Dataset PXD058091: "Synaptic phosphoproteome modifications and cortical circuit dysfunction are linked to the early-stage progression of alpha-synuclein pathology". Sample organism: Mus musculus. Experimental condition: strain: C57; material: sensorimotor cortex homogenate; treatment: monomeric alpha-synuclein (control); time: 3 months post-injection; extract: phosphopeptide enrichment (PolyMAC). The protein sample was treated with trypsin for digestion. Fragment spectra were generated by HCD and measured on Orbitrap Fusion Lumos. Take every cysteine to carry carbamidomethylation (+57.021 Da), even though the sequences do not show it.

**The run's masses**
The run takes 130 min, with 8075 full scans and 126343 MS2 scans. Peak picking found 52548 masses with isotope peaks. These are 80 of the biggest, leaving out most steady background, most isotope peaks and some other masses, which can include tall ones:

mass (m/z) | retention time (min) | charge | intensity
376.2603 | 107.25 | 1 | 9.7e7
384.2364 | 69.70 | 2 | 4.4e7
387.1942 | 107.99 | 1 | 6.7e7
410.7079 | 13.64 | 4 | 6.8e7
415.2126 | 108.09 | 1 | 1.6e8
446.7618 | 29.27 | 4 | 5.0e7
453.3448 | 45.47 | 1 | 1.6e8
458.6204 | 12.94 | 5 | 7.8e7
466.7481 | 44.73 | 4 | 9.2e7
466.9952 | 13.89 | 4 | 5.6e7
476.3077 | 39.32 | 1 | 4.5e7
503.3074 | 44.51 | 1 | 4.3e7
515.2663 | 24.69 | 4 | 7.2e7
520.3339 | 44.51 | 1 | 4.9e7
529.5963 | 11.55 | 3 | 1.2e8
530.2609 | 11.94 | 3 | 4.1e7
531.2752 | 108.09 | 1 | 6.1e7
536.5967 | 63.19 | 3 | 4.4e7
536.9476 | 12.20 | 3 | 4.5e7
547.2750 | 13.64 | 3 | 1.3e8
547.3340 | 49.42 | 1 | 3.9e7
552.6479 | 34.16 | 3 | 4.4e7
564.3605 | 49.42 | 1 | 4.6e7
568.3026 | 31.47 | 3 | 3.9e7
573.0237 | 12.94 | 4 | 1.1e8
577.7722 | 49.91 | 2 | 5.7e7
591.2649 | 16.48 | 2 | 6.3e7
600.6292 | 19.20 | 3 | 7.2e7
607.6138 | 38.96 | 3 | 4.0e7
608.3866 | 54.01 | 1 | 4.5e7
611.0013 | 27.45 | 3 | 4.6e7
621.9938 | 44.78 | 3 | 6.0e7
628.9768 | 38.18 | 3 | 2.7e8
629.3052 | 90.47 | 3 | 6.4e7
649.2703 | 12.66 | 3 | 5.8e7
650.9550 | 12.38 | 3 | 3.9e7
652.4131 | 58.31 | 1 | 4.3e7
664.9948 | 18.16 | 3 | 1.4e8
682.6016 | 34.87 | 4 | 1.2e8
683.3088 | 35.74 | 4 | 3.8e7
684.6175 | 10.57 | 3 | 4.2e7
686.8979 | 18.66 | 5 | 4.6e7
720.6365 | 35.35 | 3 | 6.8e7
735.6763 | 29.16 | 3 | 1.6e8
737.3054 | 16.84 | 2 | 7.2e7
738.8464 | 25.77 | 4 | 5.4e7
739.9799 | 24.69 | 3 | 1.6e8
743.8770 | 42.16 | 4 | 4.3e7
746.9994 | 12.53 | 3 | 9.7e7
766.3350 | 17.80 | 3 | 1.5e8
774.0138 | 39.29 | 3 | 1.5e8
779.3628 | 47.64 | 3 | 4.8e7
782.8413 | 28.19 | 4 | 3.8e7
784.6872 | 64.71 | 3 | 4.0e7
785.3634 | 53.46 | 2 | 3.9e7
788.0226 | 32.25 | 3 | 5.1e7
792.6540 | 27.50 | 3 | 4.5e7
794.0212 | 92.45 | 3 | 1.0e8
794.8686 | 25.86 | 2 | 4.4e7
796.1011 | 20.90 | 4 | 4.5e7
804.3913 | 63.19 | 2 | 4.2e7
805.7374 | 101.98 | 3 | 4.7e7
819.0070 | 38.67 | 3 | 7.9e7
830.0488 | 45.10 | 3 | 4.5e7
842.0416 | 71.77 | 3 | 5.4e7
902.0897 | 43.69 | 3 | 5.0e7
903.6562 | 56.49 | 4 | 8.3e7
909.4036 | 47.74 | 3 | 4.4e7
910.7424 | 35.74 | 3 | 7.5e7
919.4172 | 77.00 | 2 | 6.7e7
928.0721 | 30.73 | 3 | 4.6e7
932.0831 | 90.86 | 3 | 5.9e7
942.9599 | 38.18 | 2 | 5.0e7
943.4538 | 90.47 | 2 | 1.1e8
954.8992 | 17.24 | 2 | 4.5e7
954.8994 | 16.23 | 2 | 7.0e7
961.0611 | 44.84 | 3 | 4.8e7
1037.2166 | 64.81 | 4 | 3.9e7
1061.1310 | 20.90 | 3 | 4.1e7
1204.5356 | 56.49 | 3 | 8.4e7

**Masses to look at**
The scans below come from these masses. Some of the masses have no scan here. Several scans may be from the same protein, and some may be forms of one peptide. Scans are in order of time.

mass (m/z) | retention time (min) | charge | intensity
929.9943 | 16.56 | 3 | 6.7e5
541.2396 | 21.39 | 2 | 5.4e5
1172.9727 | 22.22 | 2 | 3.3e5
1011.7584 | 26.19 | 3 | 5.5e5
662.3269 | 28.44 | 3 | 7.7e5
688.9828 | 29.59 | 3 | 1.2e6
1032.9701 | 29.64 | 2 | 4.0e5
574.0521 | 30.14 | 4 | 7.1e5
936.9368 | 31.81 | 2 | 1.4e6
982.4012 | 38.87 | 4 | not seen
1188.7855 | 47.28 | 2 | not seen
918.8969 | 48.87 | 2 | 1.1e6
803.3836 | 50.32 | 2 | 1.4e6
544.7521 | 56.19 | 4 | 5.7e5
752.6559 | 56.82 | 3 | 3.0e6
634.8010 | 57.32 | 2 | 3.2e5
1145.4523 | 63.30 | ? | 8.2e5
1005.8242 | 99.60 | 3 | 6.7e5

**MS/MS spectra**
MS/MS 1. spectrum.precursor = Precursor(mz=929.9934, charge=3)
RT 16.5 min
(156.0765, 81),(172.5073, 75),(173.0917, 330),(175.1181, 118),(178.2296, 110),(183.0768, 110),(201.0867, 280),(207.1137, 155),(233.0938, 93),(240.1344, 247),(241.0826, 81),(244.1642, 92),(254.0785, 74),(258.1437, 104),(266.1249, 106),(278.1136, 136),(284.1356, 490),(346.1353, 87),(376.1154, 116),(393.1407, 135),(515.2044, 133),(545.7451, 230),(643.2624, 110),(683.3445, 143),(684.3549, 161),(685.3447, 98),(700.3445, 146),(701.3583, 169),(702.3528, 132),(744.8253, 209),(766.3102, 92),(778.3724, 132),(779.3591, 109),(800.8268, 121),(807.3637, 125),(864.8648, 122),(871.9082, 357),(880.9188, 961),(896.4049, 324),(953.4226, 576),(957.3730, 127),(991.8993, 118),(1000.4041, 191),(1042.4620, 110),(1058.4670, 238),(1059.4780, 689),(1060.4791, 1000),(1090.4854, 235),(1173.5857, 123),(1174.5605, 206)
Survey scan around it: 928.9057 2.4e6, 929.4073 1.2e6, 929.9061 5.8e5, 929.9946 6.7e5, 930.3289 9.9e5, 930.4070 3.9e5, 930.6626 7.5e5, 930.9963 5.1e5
Peak assignments:
a2: 173.0917
b2-H2O: 183.0768
b2: 201.0867
y2-H2O: 266.1249
y2: 284.1356
b3-H2O: 346.1353
int(YND): 393.1407
y4: 515.2044
y10²⁺: 545.7451
y5: 643.2624
y14²⁺: 744.8253
y15-NH3²⁺: 800.8268
y16-H2O²⁺: 864.8648
y8: 896.4049
y9: 953.4226
y10: 1090.4854
Best candidate: EAYNDS(ph)S(ph)DEESSSHHGPGVQCAHQ
Certainty: unlikely, 25%
Other possibilities: EAYNDS(ph)SDEES(ph)SSHHGPGVQCAHQ (unlikely, 10%); EAYNDS(ph)SDEESS(ph)SHHGPGVQCAHQ (unlikely, 10%); EAYNDSS(ph)DEES(ph)SSHHGPGVQCAHQ (unlikely, 10%)
Source protein: DnaJ homolog subfamily A member 2 (Dnaja2, Q9QYJ0), if the peptide is right

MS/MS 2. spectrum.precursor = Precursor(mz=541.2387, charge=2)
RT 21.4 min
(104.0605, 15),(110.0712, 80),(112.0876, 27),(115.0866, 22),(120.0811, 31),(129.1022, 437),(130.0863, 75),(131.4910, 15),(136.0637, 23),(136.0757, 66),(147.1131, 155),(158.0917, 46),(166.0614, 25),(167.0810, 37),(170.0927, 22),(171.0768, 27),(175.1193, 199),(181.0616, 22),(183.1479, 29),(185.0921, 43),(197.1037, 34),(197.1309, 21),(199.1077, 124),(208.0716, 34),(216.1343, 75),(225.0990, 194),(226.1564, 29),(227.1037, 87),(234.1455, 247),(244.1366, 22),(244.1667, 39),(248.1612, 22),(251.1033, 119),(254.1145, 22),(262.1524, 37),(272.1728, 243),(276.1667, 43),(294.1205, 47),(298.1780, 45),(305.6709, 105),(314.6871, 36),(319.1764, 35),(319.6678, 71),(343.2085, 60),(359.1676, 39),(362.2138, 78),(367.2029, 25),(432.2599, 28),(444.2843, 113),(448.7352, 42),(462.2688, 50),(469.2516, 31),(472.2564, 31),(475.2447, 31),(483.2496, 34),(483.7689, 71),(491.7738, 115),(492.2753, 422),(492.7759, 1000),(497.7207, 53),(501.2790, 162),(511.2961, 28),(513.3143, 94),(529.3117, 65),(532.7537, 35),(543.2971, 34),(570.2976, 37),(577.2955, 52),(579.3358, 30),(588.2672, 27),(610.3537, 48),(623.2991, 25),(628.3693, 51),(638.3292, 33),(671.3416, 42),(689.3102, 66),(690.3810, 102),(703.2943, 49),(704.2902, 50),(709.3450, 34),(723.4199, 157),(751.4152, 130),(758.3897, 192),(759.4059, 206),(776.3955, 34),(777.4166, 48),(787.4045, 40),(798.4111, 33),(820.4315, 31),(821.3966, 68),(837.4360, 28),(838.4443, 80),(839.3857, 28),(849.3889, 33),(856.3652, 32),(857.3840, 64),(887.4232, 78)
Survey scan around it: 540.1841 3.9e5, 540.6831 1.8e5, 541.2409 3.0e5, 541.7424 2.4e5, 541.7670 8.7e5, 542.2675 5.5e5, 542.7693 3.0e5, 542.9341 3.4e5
Peak assignments:
imm H: 110.0712
imm R-NH3: 112.0876
y1-NH3: 158.0917
y1: 175.1193
a2: 197.1037
b2: 225.0990
y2: 262.1524
b3-H3PO4: 294.1205
y8-H3PO4²⁺: 448.7352
y4: 462.2688
y8²⁺: 497.7207
y5: 577.2955
y6: 690.3810
y7-H3PO4: 759.4059
y7: 857.3840
Best candidate: SHS(ph)LDSLSR
Certainty: confident, 99%
Source protein: Coiled-coil domain-containing protein 177 (Ccdc177, Q3UHB8)

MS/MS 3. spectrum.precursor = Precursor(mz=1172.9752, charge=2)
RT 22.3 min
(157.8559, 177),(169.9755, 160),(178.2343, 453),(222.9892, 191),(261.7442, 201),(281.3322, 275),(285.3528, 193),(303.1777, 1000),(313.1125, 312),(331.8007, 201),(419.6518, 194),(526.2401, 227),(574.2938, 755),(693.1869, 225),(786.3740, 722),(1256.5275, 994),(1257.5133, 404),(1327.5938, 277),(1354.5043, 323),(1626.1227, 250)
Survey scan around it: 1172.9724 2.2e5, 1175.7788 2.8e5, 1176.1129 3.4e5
Peak assignments:
y2: 303.1777
y5: 574.2938
y7: 786.3740
y12-H3PO4: 1256.5275
y13-H3PO4: 1327.5938
y12: 1354.5043
Best candidate: SSSSVSPSSNAPGSCS(ph)PDGVDQR
Certainty: possible, 50%
Other possibilities: SSSSVSPSSNAPGS(ph)CSPDGVDQR (unlikely, 10%)
Source protein: Tyrosine-protein phosphatase non-receptor type 3 (Ptpn3, A2ALK8), if the peptide is right

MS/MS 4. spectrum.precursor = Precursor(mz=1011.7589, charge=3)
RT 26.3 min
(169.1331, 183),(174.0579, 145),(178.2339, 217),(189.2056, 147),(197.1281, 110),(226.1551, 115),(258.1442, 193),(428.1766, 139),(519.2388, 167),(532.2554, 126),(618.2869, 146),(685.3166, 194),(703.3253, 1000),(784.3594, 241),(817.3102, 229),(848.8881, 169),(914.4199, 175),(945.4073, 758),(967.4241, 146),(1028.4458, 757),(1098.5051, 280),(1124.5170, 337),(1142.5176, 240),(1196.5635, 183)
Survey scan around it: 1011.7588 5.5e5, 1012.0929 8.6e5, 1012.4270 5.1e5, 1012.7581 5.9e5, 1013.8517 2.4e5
Peak assignments:
int(PV-CO): 169.1331
b1: 174.0579
int(PV): 197.1281
y2-H2O: 258.1442
int(PSGAD): 428.1766
y5: 519.2388
y7-H2O: 685.3166
y7: 703.3253
b14-H3PO4²⁺: 784.3594
b7: 817.3102
b8: 945.4073
b9-H3PO4: 1028.4458
Best candidate: (ac)-MEEGGRDKT(ph)PVQSQQPSATT(ph)PSGADEK
Certainty: possible, 45%
Other possibilities: (ac)-MEEGGRDKT(ph)PVQSQQPS(ph)ATTPSGADEK (unlikely, 20%); (ac)-MEEGGRDKT(ph)PVQSQQPSAT(ph)TPSGADEK (unlikely, 10%); (ac)-MEEGGRDKTPVQS(ph)QQPSATT(ph)PSGADEK (unlikely, 5%)
Source protein: 26S proteasome non-ATPase regulatory subunit 2 (Psmd2, Q8VDM4)

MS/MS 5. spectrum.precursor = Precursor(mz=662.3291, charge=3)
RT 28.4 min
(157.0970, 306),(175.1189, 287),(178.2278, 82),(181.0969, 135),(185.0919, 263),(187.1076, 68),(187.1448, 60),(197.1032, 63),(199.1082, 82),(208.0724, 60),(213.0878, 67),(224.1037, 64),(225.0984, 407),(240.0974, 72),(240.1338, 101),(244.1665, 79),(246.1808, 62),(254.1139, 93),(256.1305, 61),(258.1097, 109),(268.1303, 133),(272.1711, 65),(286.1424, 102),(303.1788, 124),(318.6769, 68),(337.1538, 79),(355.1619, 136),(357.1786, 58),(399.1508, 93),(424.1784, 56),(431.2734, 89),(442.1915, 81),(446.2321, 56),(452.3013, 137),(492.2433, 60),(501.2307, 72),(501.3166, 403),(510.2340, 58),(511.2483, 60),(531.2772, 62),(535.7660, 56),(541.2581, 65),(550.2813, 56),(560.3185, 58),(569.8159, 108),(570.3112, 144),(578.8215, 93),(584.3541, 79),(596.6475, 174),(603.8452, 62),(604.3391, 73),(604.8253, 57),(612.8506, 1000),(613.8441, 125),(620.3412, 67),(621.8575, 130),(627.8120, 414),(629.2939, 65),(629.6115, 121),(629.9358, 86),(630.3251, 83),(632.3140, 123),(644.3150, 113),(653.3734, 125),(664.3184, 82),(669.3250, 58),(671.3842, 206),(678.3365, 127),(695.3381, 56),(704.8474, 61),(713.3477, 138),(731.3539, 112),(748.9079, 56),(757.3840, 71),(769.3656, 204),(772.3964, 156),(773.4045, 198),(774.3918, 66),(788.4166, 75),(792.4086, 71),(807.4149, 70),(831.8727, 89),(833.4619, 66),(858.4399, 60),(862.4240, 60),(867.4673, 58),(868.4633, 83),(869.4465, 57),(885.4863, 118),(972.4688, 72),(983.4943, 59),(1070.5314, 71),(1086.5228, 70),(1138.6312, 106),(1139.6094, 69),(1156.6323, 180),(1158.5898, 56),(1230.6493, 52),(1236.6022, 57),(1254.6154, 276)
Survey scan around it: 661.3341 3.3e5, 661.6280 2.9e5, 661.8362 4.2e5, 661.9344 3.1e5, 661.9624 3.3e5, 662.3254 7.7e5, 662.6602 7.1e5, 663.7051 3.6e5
Peak assignments:
a2: 157.0970
y1: 175.1189
b2: 185.0919
b3-H2O: 268.1303
b3: 286.1424
b4-H2O: 355.1619
int(ATPS): 357.1786
b5-H2O: 442.1915
y4: 501.3166
y9²⁺: 535.7660
b6-H2O: 541.2581
y11-H3PO4²⁺: 578.8215
y5-H3PO4: 584.3541
y11²⁺: 627.8120
y5-H2O: 664.3184
y12-H2O²⁺: 669.3250
y6-H3PO4: 671.3842
y12²⁺: 678.3365
y13-H2O²⁺: 704.8474
b8-H2O: 713.3477
b8: 731.3539
y6: 769.3656
y8: 983.4943
y9: 1070.5314
y11-H3PO4: 1156.6323
y11-H2O: 1236.6022
y11: 1254.6154
Best candidate: SPTSSVATPSSTIST(ph)PTKR
Certainty: probable, 95%
Source protein: Connector enhancer of kinase suppressor of ras 2 (Cnksr2, Q80YA9)

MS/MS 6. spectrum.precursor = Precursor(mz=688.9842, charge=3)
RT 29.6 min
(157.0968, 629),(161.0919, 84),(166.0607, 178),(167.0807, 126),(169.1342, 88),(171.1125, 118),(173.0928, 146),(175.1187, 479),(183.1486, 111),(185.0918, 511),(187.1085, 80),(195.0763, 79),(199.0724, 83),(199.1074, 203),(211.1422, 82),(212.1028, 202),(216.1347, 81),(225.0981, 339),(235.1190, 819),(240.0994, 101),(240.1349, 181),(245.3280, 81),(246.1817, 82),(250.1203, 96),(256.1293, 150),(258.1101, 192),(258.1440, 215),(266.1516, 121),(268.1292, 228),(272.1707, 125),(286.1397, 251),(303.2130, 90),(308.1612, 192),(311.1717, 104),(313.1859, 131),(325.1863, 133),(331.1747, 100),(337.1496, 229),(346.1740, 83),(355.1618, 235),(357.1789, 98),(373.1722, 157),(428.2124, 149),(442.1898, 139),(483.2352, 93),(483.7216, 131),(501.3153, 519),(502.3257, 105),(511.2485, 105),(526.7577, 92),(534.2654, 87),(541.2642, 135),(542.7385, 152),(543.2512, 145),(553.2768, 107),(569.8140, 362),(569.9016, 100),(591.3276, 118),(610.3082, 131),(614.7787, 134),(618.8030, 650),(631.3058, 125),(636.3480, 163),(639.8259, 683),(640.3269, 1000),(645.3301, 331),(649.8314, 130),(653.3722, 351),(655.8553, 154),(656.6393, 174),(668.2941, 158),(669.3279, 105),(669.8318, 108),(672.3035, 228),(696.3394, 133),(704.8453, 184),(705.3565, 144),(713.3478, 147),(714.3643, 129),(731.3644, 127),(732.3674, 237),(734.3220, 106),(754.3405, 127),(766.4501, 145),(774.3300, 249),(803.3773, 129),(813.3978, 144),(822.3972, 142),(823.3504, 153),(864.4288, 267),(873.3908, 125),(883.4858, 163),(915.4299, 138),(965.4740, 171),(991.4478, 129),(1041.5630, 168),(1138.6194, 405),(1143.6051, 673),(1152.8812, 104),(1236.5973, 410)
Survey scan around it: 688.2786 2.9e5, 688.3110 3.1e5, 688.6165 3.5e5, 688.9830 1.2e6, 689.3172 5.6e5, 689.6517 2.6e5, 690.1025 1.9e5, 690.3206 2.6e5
Compared with scan 5, the neutral mass is about 79.97 Da heavier. Recurring here: that scan's b2, b3, b8, y1 and y4.
Peak assignments:
a2: 157.0968
b2-H2O: 167.0807
y1: 175.1187
b2: 185.0918
a3: 258.1440
b3-H2O: 268.1292
b3: 286.1397
y2: 303.2130
b4-H2O: 355.1618
int(ATPS): 357.1789
b4: 373.1722
b5-H2O: 442.1898
y4: 501.3153
y9-H3PO4²⁺: 526.7577
b6-H2O: 541.2642
y11-H3PO4²⁺: 618.8030
y12-H3PO4²⁺: 669.3279
y12-H3PO4²⁺ isotope: 669.8318
y13-H3PO4²⁺: 704.8453
b8-H2O: 713.3478
b8: 731.3644
y14²⁺: 803.3773
y7-H3PO4: 864.4288
b10: 915.4299
y8-H3PO4: 965.4740
y11-H3PO4: 1236.5973
Best candidate: SPTSSVATPSSTIS(ph)T(ph)PTKR
Certainty: probable, 90%
Other possibilities: SPTSSVATPSST(ph)IST(ph)PTKR (unlikely, 5%)
Source protein: Connector enhancer of kinase suppressor of ras 2 (Cnksr2, Q80YA9)

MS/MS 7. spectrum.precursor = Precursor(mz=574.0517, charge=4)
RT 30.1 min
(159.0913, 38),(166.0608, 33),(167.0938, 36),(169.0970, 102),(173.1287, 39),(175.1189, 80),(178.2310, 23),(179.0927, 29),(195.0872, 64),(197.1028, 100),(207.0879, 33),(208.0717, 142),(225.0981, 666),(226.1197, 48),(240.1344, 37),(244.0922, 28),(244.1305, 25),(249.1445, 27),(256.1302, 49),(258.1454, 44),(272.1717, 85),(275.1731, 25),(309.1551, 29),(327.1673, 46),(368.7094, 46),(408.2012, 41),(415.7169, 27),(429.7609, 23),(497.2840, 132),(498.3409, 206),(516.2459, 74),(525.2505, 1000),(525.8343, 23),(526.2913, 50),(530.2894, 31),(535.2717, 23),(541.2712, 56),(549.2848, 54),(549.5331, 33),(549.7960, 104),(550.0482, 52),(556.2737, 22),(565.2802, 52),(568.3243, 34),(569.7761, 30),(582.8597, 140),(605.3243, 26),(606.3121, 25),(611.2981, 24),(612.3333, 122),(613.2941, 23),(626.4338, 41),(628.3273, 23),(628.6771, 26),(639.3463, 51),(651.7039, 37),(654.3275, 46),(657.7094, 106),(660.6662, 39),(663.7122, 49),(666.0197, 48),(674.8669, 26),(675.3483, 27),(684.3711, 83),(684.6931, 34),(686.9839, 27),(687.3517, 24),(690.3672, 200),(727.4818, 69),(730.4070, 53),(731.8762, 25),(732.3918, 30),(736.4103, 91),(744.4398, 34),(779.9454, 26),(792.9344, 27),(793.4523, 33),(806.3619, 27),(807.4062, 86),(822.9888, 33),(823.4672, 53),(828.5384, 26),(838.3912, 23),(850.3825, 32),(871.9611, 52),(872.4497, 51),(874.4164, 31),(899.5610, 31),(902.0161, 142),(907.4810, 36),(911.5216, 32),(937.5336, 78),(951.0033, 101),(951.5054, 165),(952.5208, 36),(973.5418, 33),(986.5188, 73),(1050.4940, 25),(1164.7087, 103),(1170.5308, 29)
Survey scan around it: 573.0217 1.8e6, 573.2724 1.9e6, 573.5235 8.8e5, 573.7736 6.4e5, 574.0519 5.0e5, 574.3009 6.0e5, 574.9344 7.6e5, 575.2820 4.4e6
Peak assignments:
y1: 175.1189
a2: 197.1028
b2-H2O: 207.0879
b2: 225.0981
int(AAT-H2O): 226.1197
int(PAA): 240.1344
int(AAT): 244.1305
int(PAS): 256.1302
int(PASA): 327.1673
y4: 498.3409
y11²⁺: 582.8597
y17³⁺: 605.3243
y5: 626.4338
y20³⁺: 690.3672
y6: 727.4818
y14²⁺: 792.9344
y16-H3PO4²⁺: 822.9888
y7: 828.5384
y16²⁺: 871.9611
y8: 899.5610
y18-H3PO4²⁺: 902.0161
y17²⁺: 907.4810
y19-H3PO4²⁺: 937.5336
y18²⁺: 951.0033
y18²⁺ isotope: 951.5054
y19²⁺: 986.5188
y11: 1164.7087
Best candidate: SHPASASAPRS(ph)PPAATTKPLLR
Certainty: probable, 90%
Other possibilities: SHPASAS(ph)APRSPPAATTKPLLR (unlikely, 5%)
Source protein: Membrane progesterone receptor epsilon (Paqr9, Q6TCG2)

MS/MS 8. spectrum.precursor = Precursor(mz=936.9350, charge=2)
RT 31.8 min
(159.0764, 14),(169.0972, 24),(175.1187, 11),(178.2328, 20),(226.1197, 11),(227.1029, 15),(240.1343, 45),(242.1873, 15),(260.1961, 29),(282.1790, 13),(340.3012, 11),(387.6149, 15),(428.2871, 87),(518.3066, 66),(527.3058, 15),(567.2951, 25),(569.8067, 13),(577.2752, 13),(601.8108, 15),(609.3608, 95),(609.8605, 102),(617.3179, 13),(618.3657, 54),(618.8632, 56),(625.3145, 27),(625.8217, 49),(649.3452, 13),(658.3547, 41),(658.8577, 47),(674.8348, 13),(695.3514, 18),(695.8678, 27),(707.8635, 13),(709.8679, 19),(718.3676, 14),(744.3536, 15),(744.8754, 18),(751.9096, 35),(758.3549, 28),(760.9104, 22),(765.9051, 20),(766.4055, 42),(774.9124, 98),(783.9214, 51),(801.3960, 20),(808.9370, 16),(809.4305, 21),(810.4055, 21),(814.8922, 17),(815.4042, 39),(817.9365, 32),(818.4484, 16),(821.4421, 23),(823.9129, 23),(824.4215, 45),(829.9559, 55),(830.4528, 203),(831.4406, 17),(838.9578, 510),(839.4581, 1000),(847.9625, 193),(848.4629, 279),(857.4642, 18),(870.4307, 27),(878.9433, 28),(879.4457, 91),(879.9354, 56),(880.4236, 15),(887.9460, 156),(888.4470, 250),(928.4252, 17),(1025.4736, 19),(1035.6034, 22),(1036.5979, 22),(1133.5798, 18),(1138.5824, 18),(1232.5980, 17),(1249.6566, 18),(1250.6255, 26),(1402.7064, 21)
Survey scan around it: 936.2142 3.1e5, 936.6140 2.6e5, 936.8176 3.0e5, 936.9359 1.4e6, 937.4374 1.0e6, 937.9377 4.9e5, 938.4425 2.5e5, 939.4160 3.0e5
Peak assignments:
b2: 159.0764
b3-H2O: 240.1343
y2-H2O: 242.1873
y2: 260.1961
y4: 428.2871
y9-H3PO4²⁺: 518.3066
y9²⁺: 567.2951
y5-H2O: 577.2752
y10-H3PO4²⁺: 601.8108
y11-H3PO4²⁺: 658.3547
y11-H3PO4²⁺ isotope: 658.8577
b14-H3PO4²⁺: 758.3549
b15-H3PO4²⁺: 814.8922
y7: 880.4236
parent-H3PO4²⁺: 887.9460
parent-H3PO4²⁺ isotope: 888.4470
parent-NH3²⁺: 928.4252
y9-H3PO4: 1035.6034
y9-H3PO4 isotope: 1036.5979
y9: 1133.5798
Best candidate: ASVSDLS(ph)PRERS(ph)PALK
Certainty: likely, 80%
Other possibilities: ASVS(ph)DLSPRERS(ph)PALK (unlikely, 10%)
Source protein: Thyroid hormone receptor-associated protein 3 (Thrap3, Q569Z6)

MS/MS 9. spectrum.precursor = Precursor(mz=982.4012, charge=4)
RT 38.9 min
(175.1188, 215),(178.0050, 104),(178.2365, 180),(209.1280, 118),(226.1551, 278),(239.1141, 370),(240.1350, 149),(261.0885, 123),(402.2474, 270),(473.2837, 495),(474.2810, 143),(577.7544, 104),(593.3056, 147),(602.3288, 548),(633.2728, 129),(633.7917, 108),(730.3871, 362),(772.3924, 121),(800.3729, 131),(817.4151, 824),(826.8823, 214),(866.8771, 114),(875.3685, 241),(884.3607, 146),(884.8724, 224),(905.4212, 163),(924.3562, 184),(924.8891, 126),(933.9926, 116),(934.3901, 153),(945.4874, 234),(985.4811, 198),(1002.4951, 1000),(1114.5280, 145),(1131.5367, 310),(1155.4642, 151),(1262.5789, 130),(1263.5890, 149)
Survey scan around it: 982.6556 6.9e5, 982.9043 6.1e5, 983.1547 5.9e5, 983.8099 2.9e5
Peak assignments:
y1: 175.1188
b2-NH3: 209.1280
b2: 226.1551
int(EM): 261.0885
y4: 402.2474
y5: 473.2837
y6: 602.3288
y7: 730.3871
b7: 772.3924
y8: 817.4151
y9: 945.4874
y10-NH3: 985.4811
y10: 1002.4951
y11-NH3: 1114.5280
y11: 1131.5367
b10: 1155.4642
y12: 1262.5789
y12 isotope: 1263.5890
Best candidate: KPESSKDS(ph)SEDES(ph)GPEEKQTAEEMEGQSQEAGGLR
Certainty: unlikely, 10%
Other possibilities: KPESSKDSS(ph)EDES(ph)GPEEKQTAEEMEGQSQEAGGLR (unlikely, 10%); KPES(ph)SKDSSEDES(ph)GPEEKQTAEEMEGQSQEAGGLR (unlikely, 10%); KPESSKDS(ph)S(ph)EDESGPEEKQTAEEMEGQSQEAGGLR (unlikely, 5%)
Source protein: ADP-ribose glycohydrolase MACROD2 (Macrod2, Q3UYG8), if the peptide is right

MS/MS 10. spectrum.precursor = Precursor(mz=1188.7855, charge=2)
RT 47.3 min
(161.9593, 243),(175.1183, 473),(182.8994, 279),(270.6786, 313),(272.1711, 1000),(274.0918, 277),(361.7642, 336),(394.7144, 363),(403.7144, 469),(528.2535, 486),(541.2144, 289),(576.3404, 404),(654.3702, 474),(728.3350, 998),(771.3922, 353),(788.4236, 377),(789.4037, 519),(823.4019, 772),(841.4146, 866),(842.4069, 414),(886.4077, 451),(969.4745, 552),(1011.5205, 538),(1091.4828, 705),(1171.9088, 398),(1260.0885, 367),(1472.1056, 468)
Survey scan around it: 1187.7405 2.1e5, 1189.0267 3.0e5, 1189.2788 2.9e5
Peak assignments: no ion series assigned
Best candidate: not identified

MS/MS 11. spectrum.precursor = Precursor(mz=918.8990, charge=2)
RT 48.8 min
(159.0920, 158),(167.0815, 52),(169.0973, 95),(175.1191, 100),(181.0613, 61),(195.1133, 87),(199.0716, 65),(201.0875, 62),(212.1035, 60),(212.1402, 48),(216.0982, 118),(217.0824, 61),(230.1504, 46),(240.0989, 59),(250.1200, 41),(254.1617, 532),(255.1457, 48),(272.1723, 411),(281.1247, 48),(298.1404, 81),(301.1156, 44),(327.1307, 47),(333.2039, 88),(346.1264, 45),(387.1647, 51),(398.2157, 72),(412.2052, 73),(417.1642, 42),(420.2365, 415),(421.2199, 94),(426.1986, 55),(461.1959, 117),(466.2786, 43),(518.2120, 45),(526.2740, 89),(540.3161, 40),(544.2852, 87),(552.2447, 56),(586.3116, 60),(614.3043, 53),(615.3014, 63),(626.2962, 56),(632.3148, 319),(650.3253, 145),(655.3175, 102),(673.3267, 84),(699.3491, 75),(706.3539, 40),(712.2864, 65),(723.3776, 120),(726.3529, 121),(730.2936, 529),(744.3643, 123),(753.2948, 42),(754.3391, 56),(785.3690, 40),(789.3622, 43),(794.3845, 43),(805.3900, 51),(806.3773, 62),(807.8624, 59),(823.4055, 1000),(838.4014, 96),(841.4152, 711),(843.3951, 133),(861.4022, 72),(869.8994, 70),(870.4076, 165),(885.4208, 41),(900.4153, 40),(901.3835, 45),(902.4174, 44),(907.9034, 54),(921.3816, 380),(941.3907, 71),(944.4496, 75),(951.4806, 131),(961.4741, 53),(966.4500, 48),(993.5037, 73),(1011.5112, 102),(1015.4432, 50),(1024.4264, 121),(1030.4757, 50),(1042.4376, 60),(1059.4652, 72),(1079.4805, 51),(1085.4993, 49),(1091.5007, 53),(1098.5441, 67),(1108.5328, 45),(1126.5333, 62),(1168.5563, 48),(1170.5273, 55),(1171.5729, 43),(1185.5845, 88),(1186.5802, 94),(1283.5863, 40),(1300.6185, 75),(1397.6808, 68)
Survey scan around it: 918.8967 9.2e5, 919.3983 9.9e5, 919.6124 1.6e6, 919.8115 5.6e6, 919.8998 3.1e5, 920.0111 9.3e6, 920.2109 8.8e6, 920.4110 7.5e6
Peak assignments:
y3: 466.2786
y10²⁺: 650.3253
y5-NH3: 706.3539
y5: 723.3776
y6: 838.4014
parent-H3PO4²⁺: 869.8994
y7: 951.4806
y8: 1098.5441
y9-NH3: 1168.5563
y9: 1185.5845
y9 isotope: 1186.5802
Best candidate: GSES(ph)PNSFLDQEYRK
Certainty: likely, 80%
Other possibilities: GS(ph)ESPNSFLDQEYRK (unlikely, 10%)
Source protein: Connector enhancer of kinase suppressor of ras 2 (Cnksr2, Q80YA9)

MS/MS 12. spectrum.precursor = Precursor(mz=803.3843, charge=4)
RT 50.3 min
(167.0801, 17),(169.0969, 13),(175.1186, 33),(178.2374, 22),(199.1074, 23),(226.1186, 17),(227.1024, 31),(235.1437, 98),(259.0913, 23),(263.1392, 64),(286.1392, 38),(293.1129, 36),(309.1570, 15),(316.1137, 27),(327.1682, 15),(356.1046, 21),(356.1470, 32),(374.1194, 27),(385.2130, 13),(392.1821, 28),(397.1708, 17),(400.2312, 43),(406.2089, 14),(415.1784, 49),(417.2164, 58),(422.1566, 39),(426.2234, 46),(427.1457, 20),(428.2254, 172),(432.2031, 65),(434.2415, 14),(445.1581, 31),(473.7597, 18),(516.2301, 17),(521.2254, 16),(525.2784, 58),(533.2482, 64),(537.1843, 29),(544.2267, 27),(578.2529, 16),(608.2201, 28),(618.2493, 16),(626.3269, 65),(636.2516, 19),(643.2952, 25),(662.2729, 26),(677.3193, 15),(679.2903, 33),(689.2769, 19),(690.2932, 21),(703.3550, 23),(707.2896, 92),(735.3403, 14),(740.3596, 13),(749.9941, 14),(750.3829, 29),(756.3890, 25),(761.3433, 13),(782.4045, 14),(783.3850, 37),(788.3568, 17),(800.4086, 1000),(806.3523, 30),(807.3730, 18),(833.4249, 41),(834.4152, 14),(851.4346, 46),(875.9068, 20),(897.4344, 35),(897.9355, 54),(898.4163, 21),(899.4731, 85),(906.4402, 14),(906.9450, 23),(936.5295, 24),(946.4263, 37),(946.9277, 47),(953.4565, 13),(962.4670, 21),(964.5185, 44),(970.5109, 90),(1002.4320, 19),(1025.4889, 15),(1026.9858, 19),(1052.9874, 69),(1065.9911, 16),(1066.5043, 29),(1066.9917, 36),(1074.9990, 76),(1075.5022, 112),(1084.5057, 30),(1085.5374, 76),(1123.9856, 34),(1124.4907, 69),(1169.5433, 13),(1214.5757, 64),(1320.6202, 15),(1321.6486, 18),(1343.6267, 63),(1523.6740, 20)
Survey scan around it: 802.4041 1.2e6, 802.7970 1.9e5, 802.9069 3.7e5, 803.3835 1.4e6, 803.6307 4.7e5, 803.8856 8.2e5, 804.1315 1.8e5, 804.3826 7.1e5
Peak assignments:
y1: 175.1186
b5²⁺: 263.1392
int(PQT-H2O): 309.1570
int(PQT): 327.1682
int(PEE): 356.1470
y6²⁺: 397.1708
y3: 400.2312
b8-H2O²⁺: 417.2164
b8²⁺: 426.2234
b4: 428.2254
b9-H2O²⁺: 473.7597
b5: 525.2784
y5: 626.3269
b7: 750.3829
y14-H3PO4²⁺: 783.3850
b8-H2O: 833.4249
b8-NH3: 834.4152
b8: 851.4346
y16-H3PO4²⁺: 897.4344
y16-H3PO4²⁺ isotope: 897.9355
a9: 936.5295
y16²⁺: 946.4263
y16²⁺ isotope: 946.9277
b9: 964.5185
y17-NH3²⁺: 1002.4320
y19-H3PO4²⁺: 1074.9990
y19-H3PO4²⁺ isotope: 1075.5022
y19²⁺: 1123.9856
y19²⁺ isotope: 1124.4907
y23²⁺: 1343.6267
Best candidate: RVGDPPQTLPEEPMEVQGAERTS(ph)PEPQR
Certainty: likely, 80%
Other possibilities: RVGDPPQTLPEEPMEVQGAERT(ph)SPEPQR (unlikely, 10%)
Source protein: Large proline-rich protein BAG6 (Bag6, Q9Z1R2)

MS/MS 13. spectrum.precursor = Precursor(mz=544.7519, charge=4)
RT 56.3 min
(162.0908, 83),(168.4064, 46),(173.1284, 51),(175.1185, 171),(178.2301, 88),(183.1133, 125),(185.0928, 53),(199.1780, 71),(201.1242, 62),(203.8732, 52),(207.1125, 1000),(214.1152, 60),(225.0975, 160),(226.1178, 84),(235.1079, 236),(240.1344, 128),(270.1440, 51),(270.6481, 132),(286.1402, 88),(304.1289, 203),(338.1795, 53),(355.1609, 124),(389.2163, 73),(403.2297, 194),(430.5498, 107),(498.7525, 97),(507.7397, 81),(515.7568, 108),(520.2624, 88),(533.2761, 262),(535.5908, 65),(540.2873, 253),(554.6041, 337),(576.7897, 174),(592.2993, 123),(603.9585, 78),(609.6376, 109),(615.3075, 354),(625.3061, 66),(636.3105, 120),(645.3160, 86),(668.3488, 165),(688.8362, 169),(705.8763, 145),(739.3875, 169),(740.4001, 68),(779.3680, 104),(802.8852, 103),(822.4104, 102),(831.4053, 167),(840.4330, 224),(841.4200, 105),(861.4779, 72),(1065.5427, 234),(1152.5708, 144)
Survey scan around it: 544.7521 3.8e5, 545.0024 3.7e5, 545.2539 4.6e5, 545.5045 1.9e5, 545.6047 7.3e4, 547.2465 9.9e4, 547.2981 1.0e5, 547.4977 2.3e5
Peak assignments:
int(LS-CO): 173.1284
y1: 175.1185
int(LS-H2O): 183.1133
int(SP): 185.0928
int(LS): 201.1242
a2: 207.1125
int(SH): 225.0975
int(PQ): 226.1178
b2: 235.1079
y4²⁺: 270.6481
int(LGD): 286.1402
b3-H3PO4: 304.1289
int(LSH): 338.1795
y3: 403.2297
y11³⁺: 430.5498
parent-H3PO4⁴⁺: 520.2624
y9²⁺: 533.2761
y14³⁺: 535.5908
y4: 540.2873
y15³⁺: 554.6041
y10²⁺: 576.7897
y16³⁺: 592.2993
y11-H2O²⁺: 636.3105
y11²⁺: 645.3160
y5: 668.3488
y12²⁺: 688.8362
y6: 739.3875
y14²⁺: 802.8852
y7-H2O: 822.4104
y15²⁺: 831.4053
y7: 840.4330
y9: 1065.5427
y10: 1152.5708
Best candidate: SFS(ph)LGDLSHSPQTAQHVER
Certainty: probable, 90%
Other possibilities: S(ph)FSLGDLSHSPQTAQHVER (unlikely, 5%)
Source protein: Coiled-coil domain-containing protein 177 (Ccdc177, Q3UHB8)

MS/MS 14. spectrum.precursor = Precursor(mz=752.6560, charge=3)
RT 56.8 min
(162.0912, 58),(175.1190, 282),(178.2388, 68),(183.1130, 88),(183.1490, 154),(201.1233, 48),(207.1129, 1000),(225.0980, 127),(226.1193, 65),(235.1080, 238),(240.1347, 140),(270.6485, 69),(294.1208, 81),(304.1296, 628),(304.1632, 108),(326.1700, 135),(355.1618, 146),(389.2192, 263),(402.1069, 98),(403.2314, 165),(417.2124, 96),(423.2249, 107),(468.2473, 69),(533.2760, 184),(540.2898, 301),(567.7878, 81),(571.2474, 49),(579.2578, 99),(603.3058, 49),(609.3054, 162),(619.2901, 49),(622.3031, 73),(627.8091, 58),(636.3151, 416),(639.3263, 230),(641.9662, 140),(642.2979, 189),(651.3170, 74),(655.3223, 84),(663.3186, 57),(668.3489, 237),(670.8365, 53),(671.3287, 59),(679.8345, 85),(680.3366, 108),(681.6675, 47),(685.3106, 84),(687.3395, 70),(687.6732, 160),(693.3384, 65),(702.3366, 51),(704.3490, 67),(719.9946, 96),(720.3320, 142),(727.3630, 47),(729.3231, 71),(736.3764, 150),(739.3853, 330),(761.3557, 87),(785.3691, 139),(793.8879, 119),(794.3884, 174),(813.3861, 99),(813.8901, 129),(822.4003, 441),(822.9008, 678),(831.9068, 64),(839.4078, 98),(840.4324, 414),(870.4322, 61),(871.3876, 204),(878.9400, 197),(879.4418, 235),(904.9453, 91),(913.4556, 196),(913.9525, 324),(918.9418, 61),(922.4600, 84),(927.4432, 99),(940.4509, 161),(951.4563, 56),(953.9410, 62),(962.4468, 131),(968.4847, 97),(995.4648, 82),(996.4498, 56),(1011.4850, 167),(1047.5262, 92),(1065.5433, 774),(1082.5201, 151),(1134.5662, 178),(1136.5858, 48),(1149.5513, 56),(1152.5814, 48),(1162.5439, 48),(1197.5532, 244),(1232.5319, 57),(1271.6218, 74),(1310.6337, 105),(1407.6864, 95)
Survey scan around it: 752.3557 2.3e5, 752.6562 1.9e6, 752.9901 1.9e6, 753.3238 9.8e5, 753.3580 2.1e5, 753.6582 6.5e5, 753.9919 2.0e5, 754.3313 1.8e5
Against scan 13, this peptide measures about 79.97 Da heavier. Shared peaks include scan 13's y3, y4, y4²⁺, y5, y6, y7, y9 and y9²⁺. Shifted by that mass, divided by the ion's charge: scan 13's y11²⁺ to 685.3106, y15²⁺ to 871.3876.
Peak assignments:
y1: 175.1190
int(LS-H2O): 183.1130
int(LS): 201.1233
a2: 207.1129
int(SH): 225.0980
int(PQ): 226.1193
b2: 235.1080
y4²⁺: 270.6485
b3-H3PO4: 304.1296
y2: 304.1632
b3: 402.1069
y3: 403.2314
b4-H3PO4: 417.2124
y9²⁺: 533.2760
y4: 540.2898
y10-H3PO4²⁺: 567.7878
y11-H3PO4²⁺: 636.3151
y5-NH3: 651.3170
int(PQTAQH): 663.3186
y5: 668.3489
y12-H3PO4²⁺: 679.8345
y12-H3PO4²⁺ isotope: 680.3366
y11²⁺: 685.3106
parent-H3PO4³⁺: 719.9946
parent-H3PO4³⁺ isotope: 720.3320
y13-H3PO4²⁺: 736.3764
y6: 739.3853
y13²⁺: 785.3691
y14-H3PO4²⁺: 793.8879
y14-H3PO4²⁺ isotope: 794.3884
y15-H3PO4²⁺: 822.4003
y15-H3PO4²⁺ isotope: 822.9008
y7: 840.4324
y15²⁺: 871.3876
y16-H3PO4²⁺: 878.9400
y16-H3PO4²⁺ isotope: 879.4418
y17-H3PO4²⁺: 962.4468
y8: 968.4847
y9-H2O: 1047.5262
y9: 1065.5433
y10-H3PO4: 1134.5662
y11-H3PO4: 1271.6218
Best candidate: SFS(ph)LGDLSHS(ph)PQTAQHVER
Certainty: probable, 95%
Source protein: Coiled-coil domain-containing protein 177 (Ccdc177, Q3UHB8)

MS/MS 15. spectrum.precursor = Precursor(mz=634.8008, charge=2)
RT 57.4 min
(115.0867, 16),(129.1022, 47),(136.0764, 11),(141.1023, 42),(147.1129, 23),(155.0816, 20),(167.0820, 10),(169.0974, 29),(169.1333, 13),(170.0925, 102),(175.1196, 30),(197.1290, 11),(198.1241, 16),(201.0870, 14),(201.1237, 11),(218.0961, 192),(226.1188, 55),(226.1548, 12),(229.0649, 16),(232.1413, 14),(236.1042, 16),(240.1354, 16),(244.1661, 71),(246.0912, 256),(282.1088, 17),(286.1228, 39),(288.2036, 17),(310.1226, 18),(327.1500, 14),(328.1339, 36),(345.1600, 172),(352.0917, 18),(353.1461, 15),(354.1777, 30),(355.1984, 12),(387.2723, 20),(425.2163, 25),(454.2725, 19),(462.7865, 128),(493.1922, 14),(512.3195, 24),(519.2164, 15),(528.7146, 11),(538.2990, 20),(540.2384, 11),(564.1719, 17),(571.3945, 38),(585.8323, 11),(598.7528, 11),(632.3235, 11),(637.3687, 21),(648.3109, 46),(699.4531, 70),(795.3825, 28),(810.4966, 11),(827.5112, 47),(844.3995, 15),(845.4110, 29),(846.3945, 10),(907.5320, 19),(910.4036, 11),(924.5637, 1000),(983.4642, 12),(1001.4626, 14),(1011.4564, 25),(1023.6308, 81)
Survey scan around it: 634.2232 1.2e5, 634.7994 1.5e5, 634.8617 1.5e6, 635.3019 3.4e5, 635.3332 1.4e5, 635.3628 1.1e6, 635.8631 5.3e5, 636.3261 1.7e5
Peak assignments:
y1: 175.1196
y2: 232.1413
b3-H2O: 240.1354
y6: 648.3109
y7: 795.3825
y8: 910.4036
y9: 1011.4564
Best candidate: GTVTDFPGFDGR
Certainty: probable, 90%
Source protein: Annexin A5 (Anxa5, P48036)
Likely interfering peptide: NMVPQQALVIR (2+), giving b2 246.0912, y2 288.2036, b3 345.1600, y3 387.2723, y5 571.3945, y6 699.4531, y7 827.5112, y8 924.5637, y9 1023.6308

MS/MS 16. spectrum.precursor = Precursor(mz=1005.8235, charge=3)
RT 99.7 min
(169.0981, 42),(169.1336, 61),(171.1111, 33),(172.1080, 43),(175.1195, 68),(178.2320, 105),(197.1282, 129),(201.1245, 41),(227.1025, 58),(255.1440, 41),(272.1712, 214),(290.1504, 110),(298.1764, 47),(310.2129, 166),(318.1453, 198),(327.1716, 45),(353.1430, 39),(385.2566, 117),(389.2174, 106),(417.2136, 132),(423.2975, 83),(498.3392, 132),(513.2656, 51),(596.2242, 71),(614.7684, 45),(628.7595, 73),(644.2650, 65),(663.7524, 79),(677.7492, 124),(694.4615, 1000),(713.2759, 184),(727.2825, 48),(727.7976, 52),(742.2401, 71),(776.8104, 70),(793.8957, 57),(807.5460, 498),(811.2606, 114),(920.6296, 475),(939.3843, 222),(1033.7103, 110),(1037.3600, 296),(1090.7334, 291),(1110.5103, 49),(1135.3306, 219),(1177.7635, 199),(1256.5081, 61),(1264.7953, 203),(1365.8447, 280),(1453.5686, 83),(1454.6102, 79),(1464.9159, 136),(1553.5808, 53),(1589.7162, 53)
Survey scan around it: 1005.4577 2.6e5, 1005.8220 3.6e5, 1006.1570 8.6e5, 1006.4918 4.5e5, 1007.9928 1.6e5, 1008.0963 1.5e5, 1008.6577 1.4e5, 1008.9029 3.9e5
Peak assignments:
int(PV-CO): 169.1336
int(GL): 171.1111
y1: 175.1195
int(PV): 197.1282
int(VT): 201.1245
int(PE): 227.1025
y2-NH3: 255.1440
y2: 272.1712
int(LPV): 310.2129
int(PGY): 318.1453
y3: 385.2566
int(PGYV): 417.2136
int(LLPV): 423.2975
y4: 498.3392
b11-H3PO4²⁺: 596.2242
b6-H3PO4: 644.2650
b12-H3PO4²⁺: 677.7492
y6: 694.4615
b13-H3PO4²⁺: 727.2825
b6: 742.2401
b14-H3PO4²⁺: 776.8104
y7: 807.5460
b7-H3PO4: 811.2606
y8: 920.6296
y9: 1033.7103
b9-H3PO4: 1037.3600
y10: 1090.7334
b9: 1135.3306
y11: 1177.7635
y12: 1264.7953
y13: 1365.8447
b13-H3PO4: 1453.5686
y14: 1464.9159
Best candidate: SDS(ph)RSES(ph)PEPGYVVTSSGLLLPVLLPR
Certainty: possible, 45%
Other possibilities: SDSRS(ph)ES(ph)PEPGYVVTSSGLLLPVLLPR (unlikely, 30%); S(ph)DSRSES(ph)PEPGYVVTSSGLLLPVLLPR (unlikely, 20%)
Source protein: Alsin (Als2, Q920R0)

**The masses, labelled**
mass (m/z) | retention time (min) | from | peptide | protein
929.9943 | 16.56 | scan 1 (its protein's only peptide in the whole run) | EAYNDS(ph)S(ph)DEESSSHHGPGVQCAHQ (only a guess) | Dnaja2, if the peptide is right (rests on one peptide)
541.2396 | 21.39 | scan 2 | SHS(ph)LDSLSR | Ccdc177
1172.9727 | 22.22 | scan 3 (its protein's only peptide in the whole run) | SSSSVSPSSNAPGSCS(ph)PDGVDQR (only a guess) | Ptpn3, if the peptide is right (rests on one peptide)
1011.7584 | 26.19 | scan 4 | (ac)-MEEGGRDKT(ph)PVQSQQPSATT(ph)PSGADEK (site uncertain) | Psmd2
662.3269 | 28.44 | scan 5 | SPTSSVATPSSTIST(ph)PTKR | Cnksr2
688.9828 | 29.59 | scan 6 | SPTSSVATPSSTIS(ph)T(ph)PTKR (site uncertain) | Cnksr2
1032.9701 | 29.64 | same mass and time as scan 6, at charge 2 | SPTSSVATPSSTIS(ph)T(ph)PTKR (site uncertain) | Cnksr2
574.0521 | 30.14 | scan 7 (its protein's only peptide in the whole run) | SHPASASAPRS(ph)PPAATTKPLLR (site uncertain) | Paqr9 (rests on one peptide)
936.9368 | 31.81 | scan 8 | ASVSDLS(ph)PRERS(ph)PALK (site uncertain) | Thrap3
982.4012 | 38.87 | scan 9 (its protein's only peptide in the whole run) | KPESSKDS(ph)SEDES(ph)GPEEKQTAEEMEGQSQEAGGLR (only a guess) | Macrod2, if the peptide is right (rests on one peptide)
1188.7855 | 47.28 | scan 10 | not assigned | -
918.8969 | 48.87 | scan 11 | GSES(ph)PNSFLDQEYRK (site uncertain) | Cnksr2
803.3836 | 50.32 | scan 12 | RVGDPPQTLPEEPMEVQGAERTS(ph)PEPQR (site uncertain) | Bag6
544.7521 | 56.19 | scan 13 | SFS(ph)LGDLSHSPQTAQHVER (site uncertain) | Ccdc177
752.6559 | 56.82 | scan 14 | SFS(ph)LGDLSHS(ph)PQTAQHVER | Ccdc177
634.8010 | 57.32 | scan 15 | GTVTDFPGFDGR | Anxa5
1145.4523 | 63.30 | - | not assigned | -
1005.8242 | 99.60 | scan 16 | SDS(ph)RSES(ph)PEPGYVVTSSGLLLPVLLPR (site uncertain) | Als2

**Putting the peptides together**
- Scans 2, 13 and 14: 2 peptides of Coiled-coil domain-containing protein 177 (Ccdc177, Q3UHB8). These scans cover residues 229-237 and 301-319 of its 706 residues.
- Scans 5, 6 and 11: 2 peptides of Connector enhancer of kinase suppressor of ras 2 (Cnksr2, Q80YA9). These scans cover residues 325-343 and 387-401 of its 1032 residues.